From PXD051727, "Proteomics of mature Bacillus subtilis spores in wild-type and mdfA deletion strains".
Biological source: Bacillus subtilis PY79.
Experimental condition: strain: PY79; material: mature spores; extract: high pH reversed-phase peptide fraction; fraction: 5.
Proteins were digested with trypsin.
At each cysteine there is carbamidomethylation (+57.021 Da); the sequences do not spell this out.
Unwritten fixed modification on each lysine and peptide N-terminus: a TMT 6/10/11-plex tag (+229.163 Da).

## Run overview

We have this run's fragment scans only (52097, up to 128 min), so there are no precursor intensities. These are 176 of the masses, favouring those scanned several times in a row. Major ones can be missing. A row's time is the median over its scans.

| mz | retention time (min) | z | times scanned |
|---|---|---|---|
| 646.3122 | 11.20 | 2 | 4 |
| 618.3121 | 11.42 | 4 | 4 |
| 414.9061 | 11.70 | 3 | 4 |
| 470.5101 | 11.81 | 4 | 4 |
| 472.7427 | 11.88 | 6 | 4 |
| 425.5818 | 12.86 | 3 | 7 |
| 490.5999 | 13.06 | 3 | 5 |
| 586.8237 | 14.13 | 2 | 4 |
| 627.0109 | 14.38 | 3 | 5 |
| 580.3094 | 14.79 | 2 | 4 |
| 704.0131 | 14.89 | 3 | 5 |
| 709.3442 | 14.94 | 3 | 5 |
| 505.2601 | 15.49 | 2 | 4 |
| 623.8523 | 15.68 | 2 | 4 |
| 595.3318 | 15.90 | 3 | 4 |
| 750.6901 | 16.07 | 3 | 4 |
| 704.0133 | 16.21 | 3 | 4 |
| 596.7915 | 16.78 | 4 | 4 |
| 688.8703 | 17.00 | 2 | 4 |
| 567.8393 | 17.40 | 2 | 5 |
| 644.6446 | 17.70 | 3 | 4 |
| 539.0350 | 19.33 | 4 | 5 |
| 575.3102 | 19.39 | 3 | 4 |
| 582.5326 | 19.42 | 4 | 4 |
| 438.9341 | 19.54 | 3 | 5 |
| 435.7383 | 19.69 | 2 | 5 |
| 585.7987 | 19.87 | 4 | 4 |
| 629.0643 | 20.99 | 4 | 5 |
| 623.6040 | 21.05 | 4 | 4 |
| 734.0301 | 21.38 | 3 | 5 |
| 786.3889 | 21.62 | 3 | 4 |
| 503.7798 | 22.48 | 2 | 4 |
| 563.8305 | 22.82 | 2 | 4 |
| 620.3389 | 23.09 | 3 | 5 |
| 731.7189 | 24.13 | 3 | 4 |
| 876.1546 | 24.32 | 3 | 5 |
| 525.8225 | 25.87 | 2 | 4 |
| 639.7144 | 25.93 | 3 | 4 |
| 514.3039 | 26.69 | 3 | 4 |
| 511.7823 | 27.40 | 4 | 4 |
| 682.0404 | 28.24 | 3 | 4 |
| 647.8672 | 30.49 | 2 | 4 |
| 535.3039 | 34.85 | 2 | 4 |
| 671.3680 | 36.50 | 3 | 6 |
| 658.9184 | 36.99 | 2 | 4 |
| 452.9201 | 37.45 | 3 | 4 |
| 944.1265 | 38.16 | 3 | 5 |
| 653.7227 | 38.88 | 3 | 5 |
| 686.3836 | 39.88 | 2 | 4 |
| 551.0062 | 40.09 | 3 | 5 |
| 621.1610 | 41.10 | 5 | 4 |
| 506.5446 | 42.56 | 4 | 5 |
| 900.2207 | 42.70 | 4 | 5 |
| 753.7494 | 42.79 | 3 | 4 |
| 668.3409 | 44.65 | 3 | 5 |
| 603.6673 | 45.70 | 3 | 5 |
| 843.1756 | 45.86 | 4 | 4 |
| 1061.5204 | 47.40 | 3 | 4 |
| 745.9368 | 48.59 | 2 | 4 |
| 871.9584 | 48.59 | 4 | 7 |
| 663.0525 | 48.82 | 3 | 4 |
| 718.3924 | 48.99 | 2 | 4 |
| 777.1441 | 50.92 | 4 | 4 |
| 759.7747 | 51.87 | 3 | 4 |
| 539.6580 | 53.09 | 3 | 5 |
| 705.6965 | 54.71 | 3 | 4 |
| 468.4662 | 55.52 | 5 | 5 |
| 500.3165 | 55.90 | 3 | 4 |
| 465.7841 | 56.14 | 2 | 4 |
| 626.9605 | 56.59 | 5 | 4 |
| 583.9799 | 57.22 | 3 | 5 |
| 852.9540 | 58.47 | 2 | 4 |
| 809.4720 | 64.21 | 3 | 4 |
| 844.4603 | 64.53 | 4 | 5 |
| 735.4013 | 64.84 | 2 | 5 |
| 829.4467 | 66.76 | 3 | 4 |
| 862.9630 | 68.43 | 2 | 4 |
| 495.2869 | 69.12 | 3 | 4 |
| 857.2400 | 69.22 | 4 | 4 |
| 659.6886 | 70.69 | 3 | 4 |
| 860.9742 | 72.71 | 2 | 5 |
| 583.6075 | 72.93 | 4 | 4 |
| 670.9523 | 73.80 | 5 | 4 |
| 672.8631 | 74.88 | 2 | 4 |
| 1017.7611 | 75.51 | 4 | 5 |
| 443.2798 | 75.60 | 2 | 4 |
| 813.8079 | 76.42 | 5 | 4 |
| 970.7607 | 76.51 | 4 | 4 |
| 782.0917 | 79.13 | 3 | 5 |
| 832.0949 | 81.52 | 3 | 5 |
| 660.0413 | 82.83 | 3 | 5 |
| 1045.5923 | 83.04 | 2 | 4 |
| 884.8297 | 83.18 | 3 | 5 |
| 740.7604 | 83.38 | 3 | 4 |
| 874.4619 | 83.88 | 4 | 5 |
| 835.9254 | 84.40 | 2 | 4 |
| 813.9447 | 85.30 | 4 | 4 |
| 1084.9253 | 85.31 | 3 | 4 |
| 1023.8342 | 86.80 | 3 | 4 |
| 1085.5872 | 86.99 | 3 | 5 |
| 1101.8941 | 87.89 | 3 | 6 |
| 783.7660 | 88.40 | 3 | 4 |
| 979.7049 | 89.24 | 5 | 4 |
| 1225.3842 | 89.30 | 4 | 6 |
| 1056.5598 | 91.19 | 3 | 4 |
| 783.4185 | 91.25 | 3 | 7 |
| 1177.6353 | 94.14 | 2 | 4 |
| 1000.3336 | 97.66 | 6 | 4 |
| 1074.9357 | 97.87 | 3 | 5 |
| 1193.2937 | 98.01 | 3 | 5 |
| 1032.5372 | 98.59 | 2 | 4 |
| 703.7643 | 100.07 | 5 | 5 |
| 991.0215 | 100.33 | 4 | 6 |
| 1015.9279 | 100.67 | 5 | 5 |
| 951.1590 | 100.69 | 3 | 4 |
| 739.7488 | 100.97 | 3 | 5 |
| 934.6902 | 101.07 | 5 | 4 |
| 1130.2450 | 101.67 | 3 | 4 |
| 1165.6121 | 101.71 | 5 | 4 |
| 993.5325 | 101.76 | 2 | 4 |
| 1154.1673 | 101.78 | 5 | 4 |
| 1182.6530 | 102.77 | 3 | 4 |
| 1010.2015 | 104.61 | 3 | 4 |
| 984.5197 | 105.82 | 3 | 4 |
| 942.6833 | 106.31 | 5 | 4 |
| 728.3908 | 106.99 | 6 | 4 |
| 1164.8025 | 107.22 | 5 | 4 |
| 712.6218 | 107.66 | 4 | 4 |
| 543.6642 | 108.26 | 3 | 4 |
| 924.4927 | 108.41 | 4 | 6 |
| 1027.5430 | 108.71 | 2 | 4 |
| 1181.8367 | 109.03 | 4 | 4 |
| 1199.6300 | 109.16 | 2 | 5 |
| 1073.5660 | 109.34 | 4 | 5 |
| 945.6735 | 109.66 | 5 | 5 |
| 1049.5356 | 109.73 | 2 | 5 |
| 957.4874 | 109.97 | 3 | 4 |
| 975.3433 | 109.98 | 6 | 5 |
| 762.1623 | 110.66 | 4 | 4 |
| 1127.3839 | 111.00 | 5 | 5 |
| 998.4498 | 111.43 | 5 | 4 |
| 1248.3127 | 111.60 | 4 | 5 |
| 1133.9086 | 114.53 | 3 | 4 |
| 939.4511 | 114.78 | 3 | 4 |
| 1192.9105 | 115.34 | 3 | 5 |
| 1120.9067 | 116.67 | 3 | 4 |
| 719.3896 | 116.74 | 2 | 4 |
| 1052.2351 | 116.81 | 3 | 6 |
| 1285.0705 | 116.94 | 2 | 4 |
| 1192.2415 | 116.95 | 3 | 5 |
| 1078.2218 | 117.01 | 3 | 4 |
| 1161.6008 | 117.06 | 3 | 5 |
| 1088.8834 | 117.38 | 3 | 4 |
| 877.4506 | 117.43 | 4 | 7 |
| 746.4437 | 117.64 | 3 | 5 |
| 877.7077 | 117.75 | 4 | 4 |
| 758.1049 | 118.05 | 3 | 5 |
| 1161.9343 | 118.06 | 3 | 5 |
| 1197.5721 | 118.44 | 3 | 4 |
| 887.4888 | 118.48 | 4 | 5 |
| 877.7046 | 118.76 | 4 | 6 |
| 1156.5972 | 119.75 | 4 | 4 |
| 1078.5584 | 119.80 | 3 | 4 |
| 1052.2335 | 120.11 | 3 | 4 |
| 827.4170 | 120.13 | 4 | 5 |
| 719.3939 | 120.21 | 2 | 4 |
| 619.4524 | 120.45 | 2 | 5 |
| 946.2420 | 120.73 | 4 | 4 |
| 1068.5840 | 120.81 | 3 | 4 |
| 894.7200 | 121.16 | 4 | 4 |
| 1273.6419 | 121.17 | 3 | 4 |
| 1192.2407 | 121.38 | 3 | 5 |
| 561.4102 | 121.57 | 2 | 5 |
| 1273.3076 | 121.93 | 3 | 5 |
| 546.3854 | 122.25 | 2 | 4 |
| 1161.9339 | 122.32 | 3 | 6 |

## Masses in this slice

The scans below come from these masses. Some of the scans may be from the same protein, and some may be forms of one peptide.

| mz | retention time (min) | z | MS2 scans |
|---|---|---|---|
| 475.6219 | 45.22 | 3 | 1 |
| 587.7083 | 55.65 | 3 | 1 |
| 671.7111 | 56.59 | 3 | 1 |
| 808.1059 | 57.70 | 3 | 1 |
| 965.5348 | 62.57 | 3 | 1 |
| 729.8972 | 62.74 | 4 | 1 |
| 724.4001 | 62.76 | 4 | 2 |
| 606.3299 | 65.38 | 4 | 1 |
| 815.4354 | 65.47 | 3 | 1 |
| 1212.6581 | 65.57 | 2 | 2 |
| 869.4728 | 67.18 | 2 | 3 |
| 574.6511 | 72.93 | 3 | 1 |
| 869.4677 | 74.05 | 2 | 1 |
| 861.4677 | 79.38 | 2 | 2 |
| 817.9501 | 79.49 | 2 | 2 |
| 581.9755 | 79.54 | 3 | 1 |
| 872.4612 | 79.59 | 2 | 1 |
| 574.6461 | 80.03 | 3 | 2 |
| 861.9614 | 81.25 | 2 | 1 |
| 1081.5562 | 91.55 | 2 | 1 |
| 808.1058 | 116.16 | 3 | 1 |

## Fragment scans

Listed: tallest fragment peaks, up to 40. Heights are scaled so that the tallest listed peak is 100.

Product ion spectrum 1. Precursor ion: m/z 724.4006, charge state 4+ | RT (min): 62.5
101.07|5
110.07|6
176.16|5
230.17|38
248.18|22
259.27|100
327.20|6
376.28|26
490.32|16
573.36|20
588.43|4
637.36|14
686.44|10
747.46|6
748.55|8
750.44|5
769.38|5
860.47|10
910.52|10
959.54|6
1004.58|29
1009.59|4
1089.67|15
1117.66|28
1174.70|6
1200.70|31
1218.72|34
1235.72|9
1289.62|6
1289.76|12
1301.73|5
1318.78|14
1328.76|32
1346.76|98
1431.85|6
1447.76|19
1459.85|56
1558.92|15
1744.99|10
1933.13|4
Peaks accounted for:
mz,ion
376.28,y1+
490.32,y2+
637.36,y3+
750.44,y4+
1004.58,b5+
1117.66,b6+
1218.72,b7+
1346.76,b8+
1459.85,b9+
1558.92,b10+
1744.99,b12+
573.36,y3-CH4SO+
686.44,y4-CH4SO+
1200.70,b7-H2O+
1328.76,b8-H2O+
1089.67,a6+
1318.78,a8+
1431.85,a9+
101.07,Imm-Q
230.17,intact tag
Putative IDs:
* DKTSNITQLVADQSGQIM[Oxidation]NK (near certain, 99%)

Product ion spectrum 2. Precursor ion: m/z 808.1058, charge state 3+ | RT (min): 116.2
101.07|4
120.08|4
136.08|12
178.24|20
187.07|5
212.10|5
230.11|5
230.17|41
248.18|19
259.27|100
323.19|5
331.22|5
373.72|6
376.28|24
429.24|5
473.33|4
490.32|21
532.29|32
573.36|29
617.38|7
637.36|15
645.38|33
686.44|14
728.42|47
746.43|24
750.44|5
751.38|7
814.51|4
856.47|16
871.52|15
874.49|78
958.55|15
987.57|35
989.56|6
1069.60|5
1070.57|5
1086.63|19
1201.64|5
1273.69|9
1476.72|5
Relative to scan 1, this peptide measures about 472.28 Da lighter. The peaks in common include that scan's y1+, y2+, y3+ and y4+. Moved by the same mass: that scan's b5+ to 532.29 (b3+ here), b6+ to 645.38 (b4+ here), b7+ to 746.43 (b5+ here), b8+ to 874.49 (b6+ here), b9+ to 987.57 (b7+ here).
Peaks accounted for:
mz,ion
376.28,y1+
490.32,y2+
637.36,y3+
750.44,y4+
331.22,b1+
532.29,b3+
645.38,b4+
746.43,b5+
874.49,b6+
987.57,b7+
1086.63,b8+
573.36,y3-CH4SO+
686.44,y4-CH4SO+
814.51,y5-CH4SO+
871.52,y6-CH4SO+
958.55,y7-CH4SO+
1201.64,y9-CH4SO+
728.42,b5-H2O+
856.47,b6-H2O+
617.38,a4+
187.07,internal-AD
212.10,internal-TQ-H2O
230.11,internal-TQ
101.07,Imm-Q
230.17,intact tag
Putative IDs:
* TSNITQLVADQSGQIM[Oxidation]NK (near certain, 99%)

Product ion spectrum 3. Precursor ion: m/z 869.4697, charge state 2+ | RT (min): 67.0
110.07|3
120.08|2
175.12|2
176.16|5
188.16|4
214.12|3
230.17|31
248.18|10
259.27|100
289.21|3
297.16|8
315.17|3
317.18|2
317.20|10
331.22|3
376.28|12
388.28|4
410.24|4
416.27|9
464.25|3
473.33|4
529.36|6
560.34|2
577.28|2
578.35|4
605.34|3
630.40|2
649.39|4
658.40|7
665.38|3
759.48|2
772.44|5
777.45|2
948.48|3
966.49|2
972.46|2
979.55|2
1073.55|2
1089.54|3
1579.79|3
Peaks accounted for:
mz,ion
376.28,y1+
578.35,y2+
665.38,y3+
966.49,y5+
317.20,b1+
416.27,b2+
529.36,b3+
658.40,b4+
772.44,b5+
1073.55,b7+
560.34,y2-H2O+
948.48,y5-H2O+
289.21,a1+
388.28,a2+
630.40,a4+
230.17,intact tag
Putative IDs:
* SVLENWDSW[Oxidation]K (likely, 75%)

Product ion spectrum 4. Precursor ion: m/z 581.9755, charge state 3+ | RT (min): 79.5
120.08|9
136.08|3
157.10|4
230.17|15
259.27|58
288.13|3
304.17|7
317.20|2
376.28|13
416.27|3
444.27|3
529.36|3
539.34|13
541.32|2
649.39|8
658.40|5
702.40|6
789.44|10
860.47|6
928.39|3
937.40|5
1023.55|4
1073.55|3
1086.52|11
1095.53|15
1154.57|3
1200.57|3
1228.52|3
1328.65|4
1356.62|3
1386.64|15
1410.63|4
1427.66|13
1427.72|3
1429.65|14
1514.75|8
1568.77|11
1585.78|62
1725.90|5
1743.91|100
Peaks accounted for:
mz,ion
376.28,y1+
649.39,y3+
1086.52,y6+
1328.65,y8+
1427.72,y9+
317.20,b1+
416.27,b2+
529.36,b3+
658.40,b4+
1095.53,b7+
1743.91,p+
230.17,intact tag
Putative IDs:
* SVLENWDSWK + a sodium ion in place of a proton (+21.982 Da) (site open) (toss-up, 40%)

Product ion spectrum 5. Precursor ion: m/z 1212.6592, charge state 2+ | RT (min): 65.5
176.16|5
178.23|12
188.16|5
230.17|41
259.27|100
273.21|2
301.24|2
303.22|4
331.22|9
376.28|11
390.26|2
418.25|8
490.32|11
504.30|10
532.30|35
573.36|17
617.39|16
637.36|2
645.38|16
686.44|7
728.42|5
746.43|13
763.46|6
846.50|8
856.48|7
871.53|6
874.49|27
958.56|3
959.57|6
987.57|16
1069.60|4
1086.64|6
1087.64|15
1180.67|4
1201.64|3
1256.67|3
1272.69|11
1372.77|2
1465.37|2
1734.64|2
Peaks accounted for:
mz,ion
376.28,y1+
490.32,y2+
637.36,y3+
331.22,b1+
418.25,b2+
532.30,b3+
645.38,b4+
746.43,b5+
874.49,b6+
987.57,b7+
1086.64,b8+
1272.69,b10+
573.36,y3-CH4SO+
686.44,y4-CH4SO+
871.53,y6-CH4SO+
958.56,y7-CH4SO+
1201.64,y9-CH4SO+
728.42,b5-H2O+
856.48,b6-H2O+
303.22,a1+
390.26,a2+
504.30,a3+
617.39,a4+
846.50,a6+
230.17,intact tag
959.57,y7-CH4SO+ M+1
1087.64,b8+ M+1
Putative IDs:
* TSNITQLVADQSGQIM[Oxidation]NK with an M+2 precursor (near certain, 98%)

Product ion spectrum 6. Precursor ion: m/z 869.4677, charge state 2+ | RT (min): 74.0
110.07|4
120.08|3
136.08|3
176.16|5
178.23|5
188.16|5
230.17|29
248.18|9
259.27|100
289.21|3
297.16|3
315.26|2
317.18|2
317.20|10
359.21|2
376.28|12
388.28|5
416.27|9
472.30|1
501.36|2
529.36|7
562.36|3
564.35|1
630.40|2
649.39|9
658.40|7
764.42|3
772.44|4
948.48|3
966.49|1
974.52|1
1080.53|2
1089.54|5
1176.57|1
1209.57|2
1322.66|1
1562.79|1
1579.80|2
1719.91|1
Peaks accounted for:
mz,ion
376.28,y1+
562.36,y2+
649.39,y3+
764.42,y4+
966.49,y5+
1080.53,y6+
1209.57,y7+
1322.66,y8+
317.20,b1+
416.27,b2+
529.36,b3+
658.40,b4+
772.44,b5+
974.52,b6+
1089.54,b7+
1176.57,b8+
948.48,y5-H2O+
289.21,a1+
388.28,a2+
501.36,a3+
630.40,a4+
230.17,intact tag
Putative IDs:
* SVLENW[Oxidation]DSWK (very likely, 90%)

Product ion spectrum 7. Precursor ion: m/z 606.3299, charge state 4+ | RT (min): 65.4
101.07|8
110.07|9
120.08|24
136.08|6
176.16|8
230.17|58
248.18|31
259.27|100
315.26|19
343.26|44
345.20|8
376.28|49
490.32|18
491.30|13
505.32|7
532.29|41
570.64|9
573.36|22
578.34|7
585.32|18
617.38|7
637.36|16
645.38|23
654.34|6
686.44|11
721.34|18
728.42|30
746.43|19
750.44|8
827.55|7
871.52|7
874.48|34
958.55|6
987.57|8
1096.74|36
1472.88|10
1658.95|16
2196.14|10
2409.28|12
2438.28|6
The same neutral mass as scan 2, at another charge, but 51 min earlier. Recurring here: scan 2's b4+, b5+, b6+, b7+, y1+, y2+, y3+ and y4+.
Peaks accounted for:
mz,ion
376.28,y1+
490.32,y2+
637.36,y3+
750.44,y4+
532.29,b3+
645.38,b4+
746.43,b5+
874.48,b6+
987.57,b7+
573.36,y3-CH4SO+
686.44,y4-CH4SO+
871.52,y6-CH4SO+
958.55,y7-CH4SO+
728.42,b5-H2O+
617.38,a4+
101.07,Imm-Q
230.17,intact tag
Putative IDs:
* TSNITQLVADQSGQIM[Oxidation]NK (near certain, 99%)

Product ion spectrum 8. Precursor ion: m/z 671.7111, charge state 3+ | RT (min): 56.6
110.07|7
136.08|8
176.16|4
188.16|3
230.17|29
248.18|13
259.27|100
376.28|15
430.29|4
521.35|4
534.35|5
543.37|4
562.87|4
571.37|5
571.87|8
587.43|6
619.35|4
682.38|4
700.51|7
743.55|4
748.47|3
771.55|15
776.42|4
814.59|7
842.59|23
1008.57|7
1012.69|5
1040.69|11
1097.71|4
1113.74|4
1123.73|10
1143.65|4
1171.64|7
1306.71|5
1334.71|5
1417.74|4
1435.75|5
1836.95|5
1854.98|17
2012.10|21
Peaks accounted for:
mz,ion
376.28,y1+
619.35,y3+
776.42,b5+
1334.71,y9-NH3+
2012.10,p+
136.08,Imm-Y
230.17,intact tag
Putative IDs:
* NFLGDRLNYAQDK with an M+1 precursor (toss-up, 40%)
* NVSVM[Oxidation]SERGRLYK (long shot, 5%)

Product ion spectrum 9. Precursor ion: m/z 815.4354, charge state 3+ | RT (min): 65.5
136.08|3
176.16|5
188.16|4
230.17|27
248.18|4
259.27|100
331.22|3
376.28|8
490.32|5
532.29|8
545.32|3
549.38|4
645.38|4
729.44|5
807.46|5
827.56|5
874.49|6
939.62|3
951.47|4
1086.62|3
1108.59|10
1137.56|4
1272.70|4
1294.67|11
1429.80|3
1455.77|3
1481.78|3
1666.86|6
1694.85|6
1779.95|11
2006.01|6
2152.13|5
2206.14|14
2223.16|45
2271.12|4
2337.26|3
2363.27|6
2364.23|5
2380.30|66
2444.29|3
Peaks accounted for:
mz,ion
376.28,y1+
490.32,y2+
331.22,b1+
532.29,b3+
645.38,b4+
874.49,b6+
1694.85,b14+
1666.86,a14+
2444.29,p+
230.17,intact tag
Putative IDs:
* TSNITQLVADQSGQIM[Oxidation]NK with a sodium ion in place of a proton (+21.982 Da); the site is not settled (toss-up, 40%)

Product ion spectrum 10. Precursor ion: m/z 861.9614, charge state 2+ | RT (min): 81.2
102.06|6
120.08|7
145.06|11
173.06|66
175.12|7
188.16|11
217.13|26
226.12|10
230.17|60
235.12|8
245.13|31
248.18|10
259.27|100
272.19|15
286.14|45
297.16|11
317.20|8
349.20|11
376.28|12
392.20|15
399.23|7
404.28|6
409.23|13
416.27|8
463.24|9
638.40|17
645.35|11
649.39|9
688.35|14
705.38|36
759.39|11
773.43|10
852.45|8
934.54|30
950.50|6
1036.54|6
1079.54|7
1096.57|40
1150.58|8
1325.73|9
Compared with scan 6, this peptide measures about 15.01 Da lighter. Recurring here: that scan's b1+, b2+, y1+ and y3+.
Peaks accounted for:
mz,ion
376.28,y1+
649.39,y3+
950.50,y5+
317.20,b1+
416.27,b2+
773.43,b5+
102.06,Imm-E
230.17,intact tag
Putative IDs:
* SVLEN[Deamidated]WDSWK (toss-up, 50%)

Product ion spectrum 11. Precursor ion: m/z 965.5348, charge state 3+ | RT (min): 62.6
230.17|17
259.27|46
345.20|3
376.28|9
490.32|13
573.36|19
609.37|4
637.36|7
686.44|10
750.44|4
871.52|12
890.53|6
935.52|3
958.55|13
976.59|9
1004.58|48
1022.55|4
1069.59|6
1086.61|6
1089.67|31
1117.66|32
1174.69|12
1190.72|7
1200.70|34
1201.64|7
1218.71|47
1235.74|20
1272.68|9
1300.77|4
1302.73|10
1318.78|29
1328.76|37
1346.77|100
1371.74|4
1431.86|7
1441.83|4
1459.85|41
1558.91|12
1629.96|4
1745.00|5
Same neutral mass as scan 1, at another charge and at about the same time. Shared peaks include that scan's b7+, b8+, b9+, b12+, y1+, y2+, y3+ and y4+.
Peaks accounted for:
mz,ion
376.28,y1+
490.32,y2+
637.36,y3+
750.44,y4+
935.52,y6+
1022.55,y7+
345.20,b1+
890.53,b4+
1004.58,b5+
1117.66,b6+
1218.71,b7+
1346.77,b8+
1459.85,b9+
1629.96,b11+
1745.00,b12+
573.36,y3-CH4SO+
686.44,y4-CH4SO+
871.52,y6-CH4SO+
958.55,y7-CH4SO+
1086.61,y8-CH4SO+
1201.64,y9-CH4SO+
1272.68,y10-CH4SO+
1371.74,y11-CH4SO+
1200.70,b7-H2O+
1328.76,b8-H2O+
976.59,a5+
1089.67,a6+
1190.72,a7+
1318.78,a8+
1431.86,a9+
230.17,intact tag
Putative IDs:
* DKTSNITQLVADQSGQIM[Oxidation]NK (near certain, 99%)

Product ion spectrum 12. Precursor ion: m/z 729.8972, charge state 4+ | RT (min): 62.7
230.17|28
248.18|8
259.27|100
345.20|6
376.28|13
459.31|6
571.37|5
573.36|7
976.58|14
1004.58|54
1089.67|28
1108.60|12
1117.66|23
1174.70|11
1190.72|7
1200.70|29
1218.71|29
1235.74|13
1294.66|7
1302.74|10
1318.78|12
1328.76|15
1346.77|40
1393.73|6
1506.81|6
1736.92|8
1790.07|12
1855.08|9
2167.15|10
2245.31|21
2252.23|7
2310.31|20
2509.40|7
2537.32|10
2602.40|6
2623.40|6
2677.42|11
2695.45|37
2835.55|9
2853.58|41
Peaks accounted for:
mz,ion
376.28,y1+
345.20,b1+
1004.58,b5+
1117.66,b6+
1218.71,b7+
1346.77,b8+
2167.15,b16+
573.36,y3-CH4SO+
1294.66,y10-CH4SO+
1393.73,y11-CH4SO+
1506.81,y12-CH4SO+
1200.70,b7-H2O+
1328.76,b8-H2O+
976.58,a5+
1089.67,a6+
1190.72,a7+
1318.78,a8+
230.17,intact tag
Putative IDs:
* DKTSNITQLVADQSGQIM[Oxidation]NK plus a sodium ion in place of a proton (+21.982 Da), site not determined (toss-up, 40%)

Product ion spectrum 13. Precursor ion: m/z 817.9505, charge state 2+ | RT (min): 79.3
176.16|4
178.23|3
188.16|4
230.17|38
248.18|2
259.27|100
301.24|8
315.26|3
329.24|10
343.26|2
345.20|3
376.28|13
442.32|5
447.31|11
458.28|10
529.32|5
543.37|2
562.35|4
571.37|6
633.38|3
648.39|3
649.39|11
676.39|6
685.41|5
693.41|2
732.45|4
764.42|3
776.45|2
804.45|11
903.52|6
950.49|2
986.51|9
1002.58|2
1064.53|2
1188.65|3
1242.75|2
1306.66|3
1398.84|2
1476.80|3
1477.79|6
Against scan 6, this peptide measures about 103.03 Da lighter. Recurring here: scan 6's y1+, y3+ and y4+. Moved by the same mass: that scan's b7+ to 986.51 (b6+ here).
Peaks accounted for:
mz,ion
376.28,y1+
649.39,y3+
764.42,y4+
950.49,y5+
1064.53,y6+
1306.66,y8+
329.24,b1+
442.32,b2+
571.37,b3+
685.41,b4+
986.51,b6+
301.24,a1+
543.37,a3+
230.17,intact tag
Putative IDs:
* VLENWDSWK (near certain, 99%)

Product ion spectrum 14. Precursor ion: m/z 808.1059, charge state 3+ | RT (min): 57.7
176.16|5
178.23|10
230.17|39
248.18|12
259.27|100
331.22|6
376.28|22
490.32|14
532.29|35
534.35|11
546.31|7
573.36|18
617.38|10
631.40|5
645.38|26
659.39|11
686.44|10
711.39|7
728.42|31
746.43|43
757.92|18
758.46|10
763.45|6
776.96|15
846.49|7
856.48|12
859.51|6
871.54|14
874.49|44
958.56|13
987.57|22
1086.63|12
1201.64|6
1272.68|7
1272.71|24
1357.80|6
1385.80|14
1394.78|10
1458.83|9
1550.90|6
The same precursor as scan 2, but 58 min earlier. Shared peaks include that scan's b3+, b4+, b5+, b6+, b7+, b8+, y1+ and y2+.
Peaks accounted for:
mz,ion
376.28,y1+
490.32,y2+
331.22,b1+
532.29,b3+
645.38,b4+
746.43,b5+
874.49,b6+
987.57,b7+
1086.63,b8+
1272.71,b10+
573.36,y3-CH4SO+
686.44,y4-CH4SO+
958.56,y7-CH4SO+
1201.64,y9-CH4SO+
1272.68,y10-CH4SO+
728.42,b5-H2O+
856.48,b6-H2O+
617.38,a4+
846.49,a6+
230.17,intact tag
Putative IDs:
* TSNITQLVADQSGQIM[Oxidation]NK (near certain, 99%)

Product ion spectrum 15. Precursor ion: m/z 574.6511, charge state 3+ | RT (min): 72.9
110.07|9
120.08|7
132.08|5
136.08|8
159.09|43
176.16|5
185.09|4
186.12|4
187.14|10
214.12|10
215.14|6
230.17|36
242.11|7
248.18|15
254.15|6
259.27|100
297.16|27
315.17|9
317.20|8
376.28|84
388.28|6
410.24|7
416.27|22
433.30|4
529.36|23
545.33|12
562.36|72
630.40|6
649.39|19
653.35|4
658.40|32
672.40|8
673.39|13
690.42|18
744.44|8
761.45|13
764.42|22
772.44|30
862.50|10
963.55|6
Compared with scan 6, this peptide measures about 15.99 Da lighter. The peaks in common include that scan's b2+, b3+, b4+, b5+, y1+, y2+, y3+ and y4+.
Peaks accounted for:
mz,ion
376.28,y1+
562.36,y2+
649.39,y3+
764.42,y4+
317.20,b1+
416.27,b2+
529.36,b3+
658.40,b4+
772.44,b5+
545.33,y2-NH3+
388.28,a2+
630.40,a4+
744.44,a5+
159.09,Imm-W
230.17,intact tag
Putative IDs:
* SVLENWDSWK (very likely, 90%)

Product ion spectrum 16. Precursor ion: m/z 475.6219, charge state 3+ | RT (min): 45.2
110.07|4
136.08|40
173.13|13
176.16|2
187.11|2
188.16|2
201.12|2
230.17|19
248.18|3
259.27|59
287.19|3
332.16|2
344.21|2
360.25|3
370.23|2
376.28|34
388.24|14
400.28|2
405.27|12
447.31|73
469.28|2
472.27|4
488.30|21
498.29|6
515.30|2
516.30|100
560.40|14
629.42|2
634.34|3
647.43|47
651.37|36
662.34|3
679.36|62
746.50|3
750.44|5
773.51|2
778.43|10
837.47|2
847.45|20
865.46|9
Peaks accounted for:
mz,ion
376.28,y1+
447.31,y2+
560.40,y3+
647.43,y4+
746.50,y5+
287.19,b1+
388.24,b2+
516.30,b3+
679.36,b4+
778.43,b5+
865.46,b6+
629.42,y4-H2O+
370.23,b2-H2O+
498.29,b3-H2O+
662.34,b4-NH3+
847.45,b6-H2O+
360.25,a2+
488.30,a3+
651.37,a4+
750.44,a5+
837.47,a6+
173.13,internal-SI-CO
187.11,internal-VS
201.12,internal-SI
136.08,Imm-Y
230.17,intact tag
Putative IDs:
* GTQYVSIAK (near certain, 99%)

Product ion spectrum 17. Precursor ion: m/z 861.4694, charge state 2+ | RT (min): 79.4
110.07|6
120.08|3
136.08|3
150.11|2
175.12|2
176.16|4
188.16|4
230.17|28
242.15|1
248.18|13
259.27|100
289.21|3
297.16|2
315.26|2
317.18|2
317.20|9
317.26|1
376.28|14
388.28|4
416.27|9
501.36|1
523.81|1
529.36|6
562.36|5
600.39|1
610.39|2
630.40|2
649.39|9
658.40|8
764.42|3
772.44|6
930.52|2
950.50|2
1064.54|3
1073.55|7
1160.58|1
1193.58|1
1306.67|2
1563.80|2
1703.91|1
The same neutral mass as scan 15, at another charge, but 6 min later. The peaks in common include that scan's b2+, b3+, b4+, b5+, y1+, y2+, y3+ and y4+.
Peaks accounted for:
mz,ion
376.28,y1+
562.36,y2+
649.39,y3+
764.42,y4+
950.50,y5+
1064.54,y6+
1193.58,y7+
1306.67,y8+
317.20,b1+
416.27,b2+
529.36,b3+
658.40,b4+
772.44,b5+
1073.55,b7+
1160.58,b8+
289.21,a1+
388.28,a2+
501.36,a3+
630.40,a4+
230.17,intact tag
Putative IDs:
* SVLENWDSWK (near certain, 99%)

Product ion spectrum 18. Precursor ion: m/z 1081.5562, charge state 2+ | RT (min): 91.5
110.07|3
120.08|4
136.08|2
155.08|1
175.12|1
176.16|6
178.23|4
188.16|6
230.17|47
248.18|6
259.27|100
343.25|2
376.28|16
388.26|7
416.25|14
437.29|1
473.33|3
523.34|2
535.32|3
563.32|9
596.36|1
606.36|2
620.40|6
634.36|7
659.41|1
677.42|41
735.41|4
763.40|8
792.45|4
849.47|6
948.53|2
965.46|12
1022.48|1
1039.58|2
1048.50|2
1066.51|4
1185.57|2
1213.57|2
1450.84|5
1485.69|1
Peaks accounted for:
mz,ion
376.28,y1+
523.34,y2+
620.40,y3+
677.42,y4+
792.45,y5+
849.47,y6+
948.53,y7+
416.25,b1+
563.32,b2+
634.36,b3+
763.40,b4+
965.46,b6+
1066.51,b7+
1213.57,b8+
659.41,y4-H2O+
1048.50,b7-H2O+
388.26,a1+
535.32,a2+
606.36,a3+
735.41,a4+
1185.57,a8+
155.08,internal-GP
120.08,Imm-F
230.17,intact tag
Putative IDs:
* WFAESDTFVGN[Deamidated]GPFK with an M+1 precursor (very likely, 90%)

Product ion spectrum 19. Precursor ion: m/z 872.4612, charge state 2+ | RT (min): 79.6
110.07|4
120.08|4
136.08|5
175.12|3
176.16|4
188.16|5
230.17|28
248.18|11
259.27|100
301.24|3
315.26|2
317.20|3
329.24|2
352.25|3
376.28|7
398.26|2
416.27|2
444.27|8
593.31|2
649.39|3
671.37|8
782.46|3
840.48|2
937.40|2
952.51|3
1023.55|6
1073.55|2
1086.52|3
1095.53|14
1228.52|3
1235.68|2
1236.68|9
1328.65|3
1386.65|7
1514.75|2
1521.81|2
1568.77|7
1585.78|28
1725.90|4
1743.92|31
Peaks accounted for:
mz,ion
376.28,y1+
649.39,y3+
1086.52,y6+
1328.65,y8+
317.20,b1+
416.27,b2+
1095.53,b7+
398.26,b2-H2O+
1743.92,p+
230.17,intact tag
Putative IDs:
* SVLENWDSWK with a sodium ion in place of a proton (+21.982 Da) (unlocalised) (toss-up, 40%)

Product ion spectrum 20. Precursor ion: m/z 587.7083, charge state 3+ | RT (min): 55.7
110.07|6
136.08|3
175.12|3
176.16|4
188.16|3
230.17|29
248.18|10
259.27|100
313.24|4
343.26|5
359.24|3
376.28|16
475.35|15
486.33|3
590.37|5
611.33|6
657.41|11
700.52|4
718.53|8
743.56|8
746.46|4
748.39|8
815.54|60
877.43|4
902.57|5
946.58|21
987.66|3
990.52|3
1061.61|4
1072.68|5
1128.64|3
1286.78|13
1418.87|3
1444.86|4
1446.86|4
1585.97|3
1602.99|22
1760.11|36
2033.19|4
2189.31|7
Peaks accounted for:
mz,ion
376.28,y1+
475.35,y2+
590.37,y3+
746.46,y5+
946.58,y7+
1061.61,y8+
1418.87,y9+
343.26,b1+
700.52,b2+
815.54,b3+
902.57,b4+
1072.68,b6+
1286.78,b8+
230.17,intact tag
Putative IDs:
* LKN[Deamidated]SLGVDVK (near certain, 99%)

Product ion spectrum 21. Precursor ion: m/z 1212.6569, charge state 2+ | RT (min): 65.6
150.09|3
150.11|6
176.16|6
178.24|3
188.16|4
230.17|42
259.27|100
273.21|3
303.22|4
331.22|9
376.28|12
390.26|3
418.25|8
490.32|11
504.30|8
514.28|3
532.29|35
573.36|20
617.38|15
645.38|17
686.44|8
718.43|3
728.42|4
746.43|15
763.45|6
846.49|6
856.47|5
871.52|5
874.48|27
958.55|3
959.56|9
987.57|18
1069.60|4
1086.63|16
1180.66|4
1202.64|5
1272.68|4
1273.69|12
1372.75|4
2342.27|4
Peaks accounted for:
mz,ion
376.28,y1+
490.32,y2+
331.22,b1+
418.25,b2+
532.29,b3+
645.38,b4+
746.43,b5+
874.48,b6+
987.57,b7+
1086.63,b8+
573.36,y3-CH4SO+
686.44,y4-CH4SO+
871.52,y6-CH4SO+
958.55,y7-CH4SO+
1272.68,y10-CH4SO+
514.28,b3-H2O+
728.42,b5-H2O+
856.47,b6-H2O+
303.22,a1+
390.26,a2+
504.30,a3+
617.38,a4+
718.43,a5+
846.49,a6+
230.17,intact tag
959.56,y7-CH4SO+ M+1
1273.69,y10-CH4SO+ M+1
Putative IDs:
* TSNITQLVADQSGQIM[Oxidation]NK with an M+2 precursor (near certain, 98%)

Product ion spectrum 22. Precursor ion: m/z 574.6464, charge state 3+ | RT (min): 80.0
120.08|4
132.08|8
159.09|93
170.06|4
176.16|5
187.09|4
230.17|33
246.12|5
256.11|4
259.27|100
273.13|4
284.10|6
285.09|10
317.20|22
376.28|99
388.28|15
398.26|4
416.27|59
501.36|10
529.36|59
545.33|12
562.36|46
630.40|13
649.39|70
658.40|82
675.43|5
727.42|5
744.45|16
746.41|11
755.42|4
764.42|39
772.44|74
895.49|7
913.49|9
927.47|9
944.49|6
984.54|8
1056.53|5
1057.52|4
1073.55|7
The same neutral mass as scan 17, at another charge. Shared peaks include that scan's b3+, b4+, b5+, b7+, y1+, y2+, y3+ and y4+.
Peaks accounted for:
mz,ion
376.28,y1+
562.36,y2+
649.39,y3+
764.42,y4+
317.20,b1+
416.27,b2+
529.36,b3+
658.40,b4+
772.44,b5+
1073.55,b7+
545.33,y2-NH3+
746.41,y4-H2O+
398.26,b2-H2O+
755.42,b5-NH3+
388.28,a2+
501.36,a3+
630.40,a4+
744.45,a5+
159.09,Imm-W
230.17,intact tag
Putative IDs:
* SVLENWDSWK (near certain, 99%)

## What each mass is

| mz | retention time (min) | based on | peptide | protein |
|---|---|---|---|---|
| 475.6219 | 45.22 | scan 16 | GTQYVSIAK | ytxH |
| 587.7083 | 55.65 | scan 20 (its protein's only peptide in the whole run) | LKN[Deamidated]SLGVDVK | dppE (rests on one peptide) |
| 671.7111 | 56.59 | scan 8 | NFLGDRLNYAQDK with an M+1 precursor (only a guess) | ymfJ, if the peptide is right |
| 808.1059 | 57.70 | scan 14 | TSNITQLVADQSGQIM[Oxidation]NK | ytxH |
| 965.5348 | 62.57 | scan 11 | DKTSNITQLVADQSGQIM[Oxidation]NK | ytxH |
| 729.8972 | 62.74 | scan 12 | DKTSNITQLVADQSGQIM[Oxidation]NK and a sodium ion in place of a proton (+21.982 Da), position not fixed by the fragments (only a guess) | ytxH, if the peptide is right |
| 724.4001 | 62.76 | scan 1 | DKTSNITQLVADQSGQIM[Oxidation]NK | ytxH |
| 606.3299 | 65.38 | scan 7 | TSNITQLVADQSGQIM[Oxidation]NK | ytxH |
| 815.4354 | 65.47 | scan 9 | TSNITQLVADQSGQIM[Oxidation]NK with a sodium ion in place of a proton (+21.982 Da); the site is not settled (only a guess) | ytxH, if the peptide is right |
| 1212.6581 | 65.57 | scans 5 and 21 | TSNITQLVADQSGQIM[Oxidation]NK with an M+2 precursor | ytxH |
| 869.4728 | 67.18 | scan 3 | SVLENWDSW[Oxidation]K (uncertain) | ymfJ, if the peptide is right |
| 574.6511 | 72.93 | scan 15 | SVLENWDSWK | ymfJ |
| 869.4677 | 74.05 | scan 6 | SVLENW[Oxidation]DSWK | ymfJ |
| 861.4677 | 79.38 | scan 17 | SVLENWDSWK | ymfJ |
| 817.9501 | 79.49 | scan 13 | VLENWDSWK | ymfJ |
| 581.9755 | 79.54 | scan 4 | SVLENWDSWK + a sodium ion in place of a proton (+21.982 Da) (site open) (only a guess) | ymfJ, if the peptide is right |
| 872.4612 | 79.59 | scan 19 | SVLENWDSWK + a sodium ion in place of a proton (+21.982 Da) (site open) (only a guess) | ymfJ, if the peptide is right |
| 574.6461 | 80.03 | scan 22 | SVLENWDSWK | ymfJ |
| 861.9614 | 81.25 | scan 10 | SVLEN[Deamidated]WDSWK (uncertain) | ymfJ, if the peptide is right |
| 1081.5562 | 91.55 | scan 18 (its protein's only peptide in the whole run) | WFAESDTFVGN[Deamidated]GPFK with an M+1 precursor | dppE (rests on one peptide) |
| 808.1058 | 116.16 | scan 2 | TSNITQLVADQSGQIM[Oxidation]NK | ytxH |

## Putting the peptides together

- Scans 1, 2, 5, 7, 11, 14, 16 and 21: 3 peptides of Uncharacterized protein YtxH (ytxH, P40780). These scans cover residues 63-91 of its 151 residues. Scans 9 and 12 may belong here too.
- Scans 6, 13, 15, 17 and 22: 2 peptides of Uncharacterized protein YmfJ (ymfJ, O31768). These scans cover residues 2-11 of its 85 residues. Scans 3, 4, 8, 10 and 19 may belong here too.
- Scans 18 and 20: 2 peptides of Dipeptide-binding protein DppE (dppE, P26906). These scans cover residues 208-222 and 411-420 of its 543 residues.